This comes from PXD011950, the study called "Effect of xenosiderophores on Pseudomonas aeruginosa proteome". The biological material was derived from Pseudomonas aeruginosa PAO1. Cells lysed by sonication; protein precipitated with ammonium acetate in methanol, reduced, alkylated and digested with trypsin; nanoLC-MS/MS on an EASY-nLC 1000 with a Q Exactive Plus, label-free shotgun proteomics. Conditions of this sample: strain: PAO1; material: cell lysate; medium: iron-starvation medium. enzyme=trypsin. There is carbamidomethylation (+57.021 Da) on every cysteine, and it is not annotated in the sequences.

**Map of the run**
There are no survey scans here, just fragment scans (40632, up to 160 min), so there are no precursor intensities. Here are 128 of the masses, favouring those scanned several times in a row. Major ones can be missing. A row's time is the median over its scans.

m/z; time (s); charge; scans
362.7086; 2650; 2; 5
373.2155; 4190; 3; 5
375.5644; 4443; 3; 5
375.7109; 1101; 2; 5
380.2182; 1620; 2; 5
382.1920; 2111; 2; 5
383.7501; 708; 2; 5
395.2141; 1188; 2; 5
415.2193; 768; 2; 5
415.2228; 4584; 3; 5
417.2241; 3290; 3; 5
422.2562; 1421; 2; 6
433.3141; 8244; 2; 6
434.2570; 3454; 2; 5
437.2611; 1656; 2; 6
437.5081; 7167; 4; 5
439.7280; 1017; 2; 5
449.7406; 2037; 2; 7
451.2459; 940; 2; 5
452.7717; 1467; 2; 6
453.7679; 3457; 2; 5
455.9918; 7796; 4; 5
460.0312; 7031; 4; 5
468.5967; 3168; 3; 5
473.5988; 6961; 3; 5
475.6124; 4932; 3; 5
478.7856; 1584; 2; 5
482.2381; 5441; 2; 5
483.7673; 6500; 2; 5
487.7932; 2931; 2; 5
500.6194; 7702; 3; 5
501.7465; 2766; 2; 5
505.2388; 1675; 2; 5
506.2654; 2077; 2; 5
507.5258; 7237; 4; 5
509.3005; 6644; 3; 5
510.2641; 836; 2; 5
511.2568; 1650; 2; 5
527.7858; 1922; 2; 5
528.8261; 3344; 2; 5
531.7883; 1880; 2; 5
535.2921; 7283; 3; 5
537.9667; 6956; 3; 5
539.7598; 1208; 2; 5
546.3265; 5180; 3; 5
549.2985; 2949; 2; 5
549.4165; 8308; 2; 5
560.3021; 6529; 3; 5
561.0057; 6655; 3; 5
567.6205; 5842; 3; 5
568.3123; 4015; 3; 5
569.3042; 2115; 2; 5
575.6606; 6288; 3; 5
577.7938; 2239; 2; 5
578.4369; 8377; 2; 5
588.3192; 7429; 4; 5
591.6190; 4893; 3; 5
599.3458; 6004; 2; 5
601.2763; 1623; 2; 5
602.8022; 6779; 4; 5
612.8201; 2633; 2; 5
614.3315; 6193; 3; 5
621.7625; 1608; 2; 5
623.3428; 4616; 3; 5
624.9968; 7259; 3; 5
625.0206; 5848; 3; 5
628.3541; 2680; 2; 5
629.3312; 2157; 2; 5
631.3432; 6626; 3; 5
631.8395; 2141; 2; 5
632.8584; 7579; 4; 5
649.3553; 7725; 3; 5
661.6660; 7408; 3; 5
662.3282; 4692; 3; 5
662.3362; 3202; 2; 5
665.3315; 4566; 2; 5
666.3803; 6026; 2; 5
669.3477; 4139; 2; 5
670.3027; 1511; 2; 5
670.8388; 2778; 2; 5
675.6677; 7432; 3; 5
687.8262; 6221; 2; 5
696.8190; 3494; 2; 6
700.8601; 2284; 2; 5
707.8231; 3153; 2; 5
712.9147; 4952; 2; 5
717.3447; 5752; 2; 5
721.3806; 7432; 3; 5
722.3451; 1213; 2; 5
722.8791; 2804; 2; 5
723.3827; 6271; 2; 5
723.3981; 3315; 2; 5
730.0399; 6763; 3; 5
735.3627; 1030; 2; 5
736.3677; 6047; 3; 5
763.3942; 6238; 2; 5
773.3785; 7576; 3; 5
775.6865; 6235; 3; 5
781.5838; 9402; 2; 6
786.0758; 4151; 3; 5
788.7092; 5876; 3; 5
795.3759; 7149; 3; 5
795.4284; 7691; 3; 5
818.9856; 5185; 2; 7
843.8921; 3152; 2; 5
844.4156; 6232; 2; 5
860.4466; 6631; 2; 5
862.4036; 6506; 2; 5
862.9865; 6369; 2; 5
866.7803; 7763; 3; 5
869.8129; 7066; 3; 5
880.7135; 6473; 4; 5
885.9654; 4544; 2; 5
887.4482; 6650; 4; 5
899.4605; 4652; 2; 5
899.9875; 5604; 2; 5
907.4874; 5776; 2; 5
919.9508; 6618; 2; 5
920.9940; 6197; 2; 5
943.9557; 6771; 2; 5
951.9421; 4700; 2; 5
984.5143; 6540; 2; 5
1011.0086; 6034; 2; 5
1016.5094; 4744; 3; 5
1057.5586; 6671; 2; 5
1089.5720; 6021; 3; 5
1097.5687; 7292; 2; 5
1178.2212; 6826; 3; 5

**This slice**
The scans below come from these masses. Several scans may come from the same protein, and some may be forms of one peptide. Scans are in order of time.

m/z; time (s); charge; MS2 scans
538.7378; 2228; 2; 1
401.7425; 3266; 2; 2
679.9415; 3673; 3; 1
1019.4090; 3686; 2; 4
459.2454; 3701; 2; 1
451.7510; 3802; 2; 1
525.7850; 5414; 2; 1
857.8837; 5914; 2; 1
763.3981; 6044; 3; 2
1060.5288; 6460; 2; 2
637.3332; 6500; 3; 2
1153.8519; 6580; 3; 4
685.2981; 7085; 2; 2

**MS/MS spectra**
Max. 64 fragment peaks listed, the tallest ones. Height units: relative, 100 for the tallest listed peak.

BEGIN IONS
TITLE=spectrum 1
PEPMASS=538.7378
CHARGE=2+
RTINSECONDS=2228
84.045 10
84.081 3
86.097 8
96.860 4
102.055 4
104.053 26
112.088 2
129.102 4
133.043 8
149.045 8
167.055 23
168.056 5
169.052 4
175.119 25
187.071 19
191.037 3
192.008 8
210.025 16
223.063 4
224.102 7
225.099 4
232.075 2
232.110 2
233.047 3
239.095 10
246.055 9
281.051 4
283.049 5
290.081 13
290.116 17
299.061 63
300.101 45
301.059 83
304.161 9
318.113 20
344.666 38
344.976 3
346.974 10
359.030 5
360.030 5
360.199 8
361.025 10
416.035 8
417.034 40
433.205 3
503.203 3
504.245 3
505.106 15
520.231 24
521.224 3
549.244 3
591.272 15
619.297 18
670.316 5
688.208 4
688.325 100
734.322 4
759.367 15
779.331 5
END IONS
Sequence: EGMAPSAEER (99%)
Protein: N-formylglutamate deformylase (hutG, Q9HU92)
Interpreted peaks:
- imm E-H2O, 84.045
- a1, 102.055
- imm M, 104.053
- imm R-NH3, 112.088
- y1, 175.119
- b2, 187.071
- a3, 290.116
- b3-H2O, 300.101
- y2, 304.161
- b3, 318.113
- y6^2, 344.666
- y3, 433.205
- y4, 504.245
- y5, 591.272
- y6-H2O, 670.316
- y6, 688.325
- y7, 759.367

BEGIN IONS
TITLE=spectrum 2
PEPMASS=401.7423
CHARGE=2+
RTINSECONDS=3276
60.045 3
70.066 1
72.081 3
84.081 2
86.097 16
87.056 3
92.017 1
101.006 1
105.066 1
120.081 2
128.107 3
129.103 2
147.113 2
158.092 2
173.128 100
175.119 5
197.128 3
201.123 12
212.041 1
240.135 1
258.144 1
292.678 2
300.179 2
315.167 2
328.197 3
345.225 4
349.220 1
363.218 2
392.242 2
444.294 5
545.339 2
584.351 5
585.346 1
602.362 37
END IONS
Sequence: SIGTVGIR (90%)
Protein: Hemolysin (PA0122, Q9I710)
Interpreted peaks:
- a1, 60.045
- imm V, 72.081
- imm L/I, 86.097
- y1-NH3, 158.092
- a2, 173.128
- y1, 175.119
- b2, 201.123
- b3-H2O, 240.135
- b3, 258.144
- y6-H2O^2, 292.678
- internal GTVG, 315.167
- y3-NH3, 328.197
- y3, 345.225
- y7-H2O^2, 349.220
- y4, 444.294
- y5, 545.339
- y6-H2O, 584.351
- y6, 602.362

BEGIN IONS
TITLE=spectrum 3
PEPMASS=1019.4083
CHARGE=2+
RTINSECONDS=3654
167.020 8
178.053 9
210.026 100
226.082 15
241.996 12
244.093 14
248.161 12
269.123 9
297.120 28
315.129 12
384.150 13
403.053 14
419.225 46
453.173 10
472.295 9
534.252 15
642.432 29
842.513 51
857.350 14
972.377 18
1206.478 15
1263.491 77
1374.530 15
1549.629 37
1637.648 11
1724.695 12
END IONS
Sequence: ENASSGTQGSFDCYDGNTK (99%)
Protein: Hemolysin (PA0122, Q9I710)
Interpreted peaks:
- b2-H2O, 226.082
- b2, 244.093
- y2, 248.161
- b3-H2O, 297.120
- b3, 315.129
- b4-H2O, 384.150
- y4, 419.225
- y5, 534.252
- y7, 857.350
- y8, 972.377
- y10, 1206.478
- y11, 1263.491
- y12-NH3, 1374.530
- y14, 1549.629

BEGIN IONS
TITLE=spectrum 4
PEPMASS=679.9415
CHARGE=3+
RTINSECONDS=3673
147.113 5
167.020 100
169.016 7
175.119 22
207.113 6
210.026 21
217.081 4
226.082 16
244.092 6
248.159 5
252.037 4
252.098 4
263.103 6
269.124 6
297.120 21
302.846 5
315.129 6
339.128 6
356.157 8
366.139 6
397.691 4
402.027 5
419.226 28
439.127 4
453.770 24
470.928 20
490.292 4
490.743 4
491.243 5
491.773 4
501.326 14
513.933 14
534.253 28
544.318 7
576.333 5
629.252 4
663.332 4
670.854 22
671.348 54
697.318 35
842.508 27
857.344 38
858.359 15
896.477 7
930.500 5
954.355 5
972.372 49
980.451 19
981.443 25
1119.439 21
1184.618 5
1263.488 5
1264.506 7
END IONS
Same neutral mass as scan 3, in a different charge state and at about the same time. Recurring here: scan 3's b2, b3, y2, y4, y5, y7, y8 and y11.
Sequence: ENASSGTQGSFDCYDGNTK (99%)
Protein: Hemolysin (PA0122, Q9I710)
Interpreted peaks:
- y1, 147.113
- b2-H2O, 226.082
- b2, 244.092
- y2, 248.159
- b3-H2O, 297.120
- b3, 315.129
- y4, 419.226
- internal DCY, 439.127
- y5, 534.253
- b7-H2O, 629.252
- y6, 697.318
- y7, 857.344
- y8-H2O, 954.355
- y8, 972.372
- y9, 1119.439
- y11, 1263.488

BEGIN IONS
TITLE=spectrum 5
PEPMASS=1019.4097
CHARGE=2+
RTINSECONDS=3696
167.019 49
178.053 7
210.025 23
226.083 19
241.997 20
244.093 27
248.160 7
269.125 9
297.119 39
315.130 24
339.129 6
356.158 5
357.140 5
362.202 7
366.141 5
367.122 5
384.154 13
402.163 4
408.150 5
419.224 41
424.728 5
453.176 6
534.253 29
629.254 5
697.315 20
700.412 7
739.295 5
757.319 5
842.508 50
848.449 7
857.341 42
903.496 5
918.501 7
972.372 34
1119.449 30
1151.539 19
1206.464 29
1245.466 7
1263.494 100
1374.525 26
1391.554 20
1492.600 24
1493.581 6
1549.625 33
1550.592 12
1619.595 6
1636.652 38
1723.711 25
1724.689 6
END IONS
Same neutral mass as scan 4, at another charge and at about the same time. Recurring here: that scan's y2, y4, y5, y6, y7, y8, y9 and y11.
Sequence: ENASSGTQGSFDCYDGNTK (99%)
Protein: Hemolysin (PA0122, Q9I710)
Interpreted peaks:
- b2-H2O, 226.083
- b2, 244.093
- y2, 248.160
- b3-H2O, 297.119
- b3, 315.130
- y3, 362.202
- b4-H2O, 384.154
- b4, 402.163
- y4, 419.224
- y5, 534.253
- b7-H2O, 629.254
- y6, 697.315
- b8-H2O, 757.319
- y7, 857.341
- y8, 972.372
- y9, 1119.449
- y10, 1206.464
- y11, 1263.494
- y12-NH3, 1374.525
- y12, 1391.554
- y13, 1492.600
- y14, 1549.625
- b15, 1619.595
- y15, 1636.652

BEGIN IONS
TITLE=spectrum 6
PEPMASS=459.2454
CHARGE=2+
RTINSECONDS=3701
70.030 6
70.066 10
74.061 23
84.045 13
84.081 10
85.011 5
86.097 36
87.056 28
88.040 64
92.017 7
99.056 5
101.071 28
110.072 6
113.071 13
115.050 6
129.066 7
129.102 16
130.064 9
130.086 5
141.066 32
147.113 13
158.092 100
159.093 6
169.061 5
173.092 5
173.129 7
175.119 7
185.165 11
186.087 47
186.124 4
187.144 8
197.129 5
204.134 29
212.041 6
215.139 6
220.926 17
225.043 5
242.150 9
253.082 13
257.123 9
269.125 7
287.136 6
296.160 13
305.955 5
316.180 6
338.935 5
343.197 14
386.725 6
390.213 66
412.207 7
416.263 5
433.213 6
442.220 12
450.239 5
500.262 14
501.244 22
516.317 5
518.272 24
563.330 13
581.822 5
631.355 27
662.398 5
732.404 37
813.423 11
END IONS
Sequence: NATLQWGK (99%)
Protein: Hemolysin (PA0122, Q9I710)
Interpreted peaks:
- imm T, 74.061
- imm Q-NH3, 84.045
- imm K-NH3, 84.081
- imm L/I, 86.097
- a1, 87.056
- imm Q, 101.071
- y1-H2O, 129.102
- y1-NH3, 130.086
- y1, 147.113
- a2, 158.092
- imm W, 159.093
- b2-NH3, 169.061
- internal AT, 173.092
- b2, 186.087
- y2-H2O, 186.124
- internal TL-CO, 187.144
- internal TL-H2O, 197.129
- y2, 204.134
- internal TL, 215.139
- internal LQ, 242.150
- b3-H2O, 269.125
- b3, 287.136
- y5^2, 316.180
- internal TLQ, 343.197
- y3, 390.213
- p-H2O^2, 450.239
- y4-H2O, 500.262
- y4-NH3, 501.244
- y4, 518.272
- y5, 631.355
- y6, 732.404

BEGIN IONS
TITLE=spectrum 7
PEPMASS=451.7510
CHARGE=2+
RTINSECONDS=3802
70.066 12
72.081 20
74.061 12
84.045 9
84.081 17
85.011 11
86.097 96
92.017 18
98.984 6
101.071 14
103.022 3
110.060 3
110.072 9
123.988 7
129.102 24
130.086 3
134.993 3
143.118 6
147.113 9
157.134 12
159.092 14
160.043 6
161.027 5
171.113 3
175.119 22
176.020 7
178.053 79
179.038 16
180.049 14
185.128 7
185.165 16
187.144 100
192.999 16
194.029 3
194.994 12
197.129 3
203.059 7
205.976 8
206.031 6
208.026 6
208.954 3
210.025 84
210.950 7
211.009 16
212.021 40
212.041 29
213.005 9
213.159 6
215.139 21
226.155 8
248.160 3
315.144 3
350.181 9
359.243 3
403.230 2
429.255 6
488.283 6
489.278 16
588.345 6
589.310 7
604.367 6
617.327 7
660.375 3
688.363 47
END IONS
Sequence: TIAEELAR (98%)
Protein: N-formylglutamate deformylase (hutG, Q9HU92)
Interpreted peaks:
- a1, 74.061
- imm E-H2O, 84.045
- imm L/I, 86.097
- y1, 175.119
- a2, 187.144
- b2-H2O, 197.129
- b2, 215.139
- y3, 359.243
- y4, 488.283
- y5, 617.327
- y6, 688.363

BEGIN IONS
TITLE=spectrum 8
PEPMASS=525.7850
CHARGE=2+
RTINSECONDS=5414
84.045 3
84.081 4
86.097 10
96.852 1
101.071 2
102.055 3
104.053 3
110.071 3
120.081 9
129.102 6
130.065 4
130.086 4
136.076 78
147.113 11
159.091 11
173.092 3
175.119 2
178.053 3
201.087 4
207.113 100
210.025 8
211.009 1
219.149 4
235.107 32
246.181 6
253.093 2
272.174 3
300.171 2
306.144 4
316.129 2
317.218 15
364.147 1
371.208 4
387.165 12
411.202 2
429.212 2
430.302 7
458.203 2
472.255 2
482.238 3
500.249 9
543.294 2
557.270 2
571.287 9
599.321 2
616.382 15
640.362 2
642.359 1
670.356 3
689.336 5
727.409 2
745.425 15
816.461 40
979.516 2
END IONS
Sequence: AYAEWIAVK (99%)
Protein: Hemolysin (PA0122, Q9I710)
Interpreted peaks:
- imm E-H2O, 84.045
- imm K-NH3, 84.081
- imm L/I, 86.097
- imm E, 102.055
- y1-H2O, 129.102
- y1-NH3, 130.086
- imm Y, 136.076
- y1, 147.113
- imm W, 159.091
- internal AE-CO, 173.092
- internal AE, 201.087
- a2, 207.113
- b2, 235.107
- y2, 246.181
- internal WI-CO, 272.174
- internal WI, 300.171
- b3, 306.144
- internal EW, 316.129
- y3, 317.218
- internal YAE, 364.147
- internal WIA, 371.208
- internal AEW, 387.165
- internal EWI-H2O, 411.202
- internal EWI, 429.212
- y4, 430.302
- internal AEWI, 500.249
- y5, 616.382
- y6-H2O, 727.409
- y6, 745.425
- y7, 816.461
- y8, 979.516

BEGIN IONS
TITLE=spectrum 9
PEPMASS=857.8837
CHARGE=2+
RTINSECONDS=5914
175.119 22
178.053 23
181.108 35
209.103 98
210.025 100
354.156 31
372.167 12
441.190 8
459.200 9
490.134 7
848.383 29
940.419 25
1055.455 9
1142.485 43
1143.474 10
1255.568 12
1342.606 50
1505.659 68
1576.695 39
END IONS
Sequence: no reliable match
Several fragments fit a peptide of similar m/z: HAYSISDEESFAMAR [z=2] - y1 175.119, b2 209.103, b3 372.167, b4 459.200, y8 940.419, y10 1142.485, y11 1255.568, y13 1505.659, y14 1576.695

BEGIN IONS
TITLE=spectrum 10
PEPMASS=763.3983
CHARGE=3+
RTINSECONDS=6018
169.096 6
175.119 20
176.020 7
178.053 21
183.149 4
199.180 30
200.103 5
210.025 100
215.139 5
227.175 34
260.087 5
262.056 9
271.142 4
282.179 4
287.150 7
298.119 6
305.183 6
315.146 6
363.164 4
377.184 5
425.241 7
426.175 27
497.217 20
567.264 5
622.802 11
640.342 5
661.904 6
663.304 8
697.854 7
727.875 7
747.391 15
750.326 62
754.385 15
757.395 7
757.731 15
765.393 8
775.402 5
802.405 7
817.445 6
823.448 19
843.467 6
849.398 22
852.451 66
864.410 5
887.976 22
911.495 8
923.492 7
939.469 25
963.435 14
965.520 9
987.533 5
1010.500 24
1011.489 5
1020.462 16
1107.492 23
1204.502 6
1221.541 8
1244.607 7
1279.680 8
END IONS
Sequence: no reliable match

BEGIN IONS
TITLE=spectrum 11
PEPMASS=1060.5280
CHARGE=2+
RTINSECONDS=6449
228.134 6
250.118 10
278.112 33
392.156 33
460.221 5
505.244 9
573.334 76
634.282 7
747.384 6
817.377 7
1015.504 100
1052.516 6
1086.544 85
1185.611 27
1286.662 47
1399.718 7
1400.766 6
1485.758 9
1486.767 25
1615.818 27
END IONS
Sequence: NYNIESLTVAPTEDPTLSR (99%)
Protein: Acetolactate synthase small subunit (ilvH, Q9HVA1)
Interpreted peaks:
- internal NI, 228.134
- a2, 250.118
- b2, 278.112
- b3, 392.156
- b4, 505.244
- y5, 573.334
- b5, 634.282
- b7-NH3, 817.377
- y9, 1015.504
- y10, 1086.544
- y11, 1185.611
- y12, 1286.662
- y14, 1486.767
- y15, 1615.818

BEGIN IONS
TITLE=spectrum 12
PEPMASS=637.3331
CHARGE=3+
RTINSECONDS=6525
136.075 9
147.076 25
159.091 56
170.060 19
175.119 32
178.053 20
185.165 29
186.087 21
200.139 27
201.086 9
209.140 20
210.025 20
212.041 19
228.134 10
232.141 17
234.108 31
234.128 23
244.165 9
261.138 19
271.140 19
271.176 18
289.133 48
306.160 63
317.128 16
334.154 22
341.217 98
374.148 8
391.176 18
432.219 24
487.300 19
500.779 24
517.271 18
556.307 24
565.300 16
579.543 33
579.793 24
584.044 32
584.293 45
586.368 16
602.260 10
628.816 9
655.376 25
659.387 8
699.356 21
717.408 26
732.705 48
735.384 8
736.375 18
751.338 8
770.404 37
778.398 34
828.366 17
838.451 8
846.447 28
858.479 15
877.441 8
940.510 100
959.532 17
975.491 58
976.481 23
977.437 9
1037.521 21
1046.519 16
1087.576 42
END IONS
Sequence: unknown

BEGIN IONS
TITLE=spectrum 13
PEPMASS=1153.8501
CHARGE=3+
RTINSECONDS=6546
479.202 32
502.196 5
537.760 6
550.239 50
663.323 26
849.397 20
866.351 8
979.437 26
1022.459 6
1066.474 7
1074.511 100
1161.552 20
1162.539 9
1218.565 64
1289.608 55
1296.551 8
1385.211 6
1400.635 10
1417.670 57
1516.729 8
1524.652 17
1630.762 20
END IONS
Sequence: YTNKDDEISTEEVSSMNVQAGSPQWIASCGR (99%)
Protein: Hemolysin (PA0122, Q9I710)
Interpreted peaks:
- y4, 479.202
- y9^2, 537.760
- y5, 550.239
- y6, 663.323
- y7, 849.397
- b7, 866.351
- b8, 979.437
- b9, 1066.474
- y9, 1074.511
- y10, 1161.552
- y11, 1218.565
- y12, 1289.608
- b11, 1296.551
- y13-NH3, 1400.635
- y13, 1417.670
- y14, 1516.729
- b13, 1524.652
- y15, 1630.762

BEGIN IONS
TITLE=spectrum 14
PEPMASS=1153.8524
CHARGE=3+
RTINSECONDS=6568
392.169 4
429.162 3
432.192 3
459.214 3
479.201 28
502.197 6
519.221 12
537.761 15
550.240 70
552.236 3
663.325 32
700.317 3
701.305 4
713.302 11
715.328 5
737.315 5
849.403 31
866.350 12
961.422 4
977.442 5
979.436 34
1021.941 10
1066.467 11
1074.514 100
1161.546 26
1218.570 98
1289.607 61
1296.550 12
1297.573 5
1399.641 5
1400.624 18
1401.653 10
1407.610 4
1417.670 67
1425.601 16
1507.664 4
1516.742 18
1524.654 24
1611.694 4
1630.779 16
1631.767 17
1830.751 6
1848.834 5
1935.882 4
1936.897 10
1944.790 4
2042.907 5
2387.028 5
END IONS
The same precursor as scan 13 and at about the same time. Shared peaks include scan 13's y9, y9^2, y10, y11, y12, y13, y14 and y15.
Sequence: YTNKDDEISTEEVSSMNVQAGSPQWIASCGR (99%)
Protein: Hemolysin (PA0122, Q9I710)
Interpreted peaks:
- y3, 392.169
- internal SMNV, 432.192
- y4, 479.201
- y9^2, 537.761
- y5, 550.240
- y6, 663.325
- b12^2, 713.302
- b6, 737.315
- y7, 849.403
- b7, 866.350
- b8-H2O, 961.422
- b8, 979.436
- b18^2, 1021.941
- b9, 1066.467
- y9, 1074.514
- y10, 1161.546
- y11, 1218.570
- y12, 1289.607
- b11, 1296.550
- b24-NH3^2, 1297.573
- y13-H2O, 1399.641
- y13-NH3, 1400.624
- b12-H2O, 1407.610
- y13, 1417.670
- b12, 1425.601
- b13-NH3, 1507.664
- y14, 1516.742
- b13, 1524.654
- b14, 1611.694
- y15, 1630.779
- y17, 1848.834
- y18, 1935.882
- y18 M+1, 1936.897
- b18, 2042.907

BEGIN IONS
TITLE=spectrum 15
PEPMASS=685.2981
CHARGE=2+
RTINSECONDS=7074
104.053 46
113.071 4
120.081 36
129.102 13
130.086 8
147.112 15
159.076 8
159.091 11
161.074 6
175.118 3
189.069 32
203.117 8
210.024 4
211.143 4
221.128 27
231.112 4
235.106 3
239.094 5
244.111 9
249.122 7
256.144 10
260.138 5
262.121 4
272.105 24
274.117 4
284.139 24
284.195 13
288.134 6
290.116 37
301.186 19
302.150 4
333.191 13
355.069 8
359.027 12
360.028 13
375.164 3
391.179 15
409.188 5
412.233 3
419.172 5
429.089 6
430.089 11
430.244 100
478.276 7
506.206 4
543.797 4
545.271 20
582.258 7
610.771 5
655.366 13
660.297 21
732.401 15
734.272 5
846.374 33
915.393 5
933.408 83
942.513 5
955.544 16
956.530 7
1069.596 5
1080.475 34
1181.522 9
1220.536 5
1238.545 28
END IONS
Sequence: MGTFSWDDPWK (99%)
Protein: Hemolysin (PA0122, Q9I710)
Interpreted peaks:
- imm M, 104.053
- imm F, 120.081
- y1-H2O, 129.102
- y1-NH3, 130.086
- y1, 147.112
- internal GT, 159.076
- imm W, 159.091
- a2, 161.074
- b2, 189.069
- internal TF-CO, 221.128
- internal TF-H2O, 231.112
- internal FS, 235.106
- internal TF, 249.122
- internal PW-CO, 256.144
- a3, 262.121
- b3-H2O, 272.105
- internal SW, 274.117
- internal PW, 284.139
- b3, 290.116
- y2, 333.191
- y3-H2O, 412.233
- b4-H2O, 419.172
- y3, 430.244
- b5-H2O, 506.206
- y4, 545.271
- y9-H2O^2, 582.258
- y10-H2O^2, 610.771
- y5, 660.297
- y6, 846.374
- y7-H2O, 915.393
- y7, 933.408
- y8, 1080.475
- y9, 1181.522
- y10-H2O, 1220.536
- y10, 1238.545

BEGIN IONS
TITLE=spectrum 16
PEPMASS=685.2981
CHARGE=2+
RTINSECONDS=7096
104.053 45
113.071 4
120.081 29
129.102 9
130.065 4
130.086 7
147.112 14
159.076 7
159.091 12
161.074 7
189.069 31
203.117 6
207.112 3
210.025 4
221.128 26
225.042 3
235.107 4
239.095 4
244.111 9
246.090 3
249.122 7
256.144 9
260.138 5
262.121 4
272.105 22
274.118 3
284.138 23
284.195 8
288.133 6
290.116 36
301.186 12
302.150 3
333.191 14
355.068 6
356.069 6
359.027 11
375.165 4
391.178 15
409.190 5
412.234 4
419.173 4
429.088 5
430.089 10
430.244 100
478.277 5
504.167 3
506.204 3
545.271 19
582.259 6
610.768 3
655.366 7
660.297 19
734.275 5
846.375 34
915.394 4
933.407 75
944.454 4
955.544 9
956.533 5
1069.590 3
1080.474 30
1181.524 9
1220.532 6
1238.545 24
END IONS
The same precursor as scan 15 and at about the same time. The peaks in common include scan 15's y3, y4, y5, y6, y7, y8, y9 and y10.
Sequence: MGTFSWDDPWK (99%)
Protein: Hemolysin (PA0122, Q9I710)
Interpreted peaks:
- imm M, 104.053
- imm F, 120.081
- y1-H2O, 129.102
- y1-NH3, 130.086
- y1, 147.112
- internal GT, 159.076
- imm W, 159.091
- a2, 161.074
- b2, 189.069
- internal FS-CO, 207.112
- internal TF-CO, 221.128
- internal FS, 235.107
- internal TF, 249.122
- internal PW-CO, 256.144
- a3, 262.121
- b3-H2O, 272.105
- internal SW, 274.118
- internal PW, 284.138
- b3, 290.116
- y2, 333.191
- y3-H2O, 412.234
- b4-H2O, 419.173
- y3, 430.244
- b5-H2O, 506.204
- y4, 545.271
- y9-H2O^2, 582.259
- y10-H2O^2, 610.768
- y5, 660.297
- y6, 846.375
- y7-H2O, 915.394
- y7, 933.407
- y8, 1080.474
- y9, 1181.524
- y10-H2O, 1220.532
- y10, 1238.545

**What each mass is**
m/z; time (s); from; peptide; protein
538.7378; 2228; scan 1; EGMAPSAEER; hutG
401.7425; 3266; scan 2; SIGTVGIR; Hemolysin (Q9I710)
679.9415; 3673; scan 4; ENASSGTQGSFDCYDGNTK; Hemolysin (Q9I710)
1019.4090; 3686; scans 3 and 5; ENASSGTQGSFDCYDGNTK; Hemolysin (Q9I710)
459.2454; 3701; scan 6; NATLQWGK; Hemolysin (Q9I710)
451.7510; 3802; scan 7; TIAEELAR; hutG
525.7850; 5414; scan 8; AYAEWIAVK; Hemolysin (Q9I710)
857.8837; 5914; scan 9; not assigned; -
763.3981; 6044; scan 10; not assigned; -
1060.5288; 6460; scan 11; NYNIESLTVAPTEDPTLSR; ilvH
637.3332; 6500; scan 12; not assigned; -
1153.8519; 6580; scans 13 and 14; YTNKDDEISTEEVSSMNVQAGSPQWIASCGR; Hemolysin (Q9I710)
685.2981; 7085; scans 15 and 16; MGTFSWDDPWK; Hemolysin (Q9I710)

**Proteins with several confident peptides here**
- Scans 1 and 7: 2 peptides of N-formylglutamate deformylase (hutG, Q9HU92). These scans cover residues 104-113 and 127-134 of its 266 residues.
- Scans 2, 3, 4, 5, 6, 8, 13, 14, 15 and 16: 6 peptides of Hemolysin (PA0122, Q9I710). These scans cover residues 2-10, 16-31 and 35-95 of its 136 residues.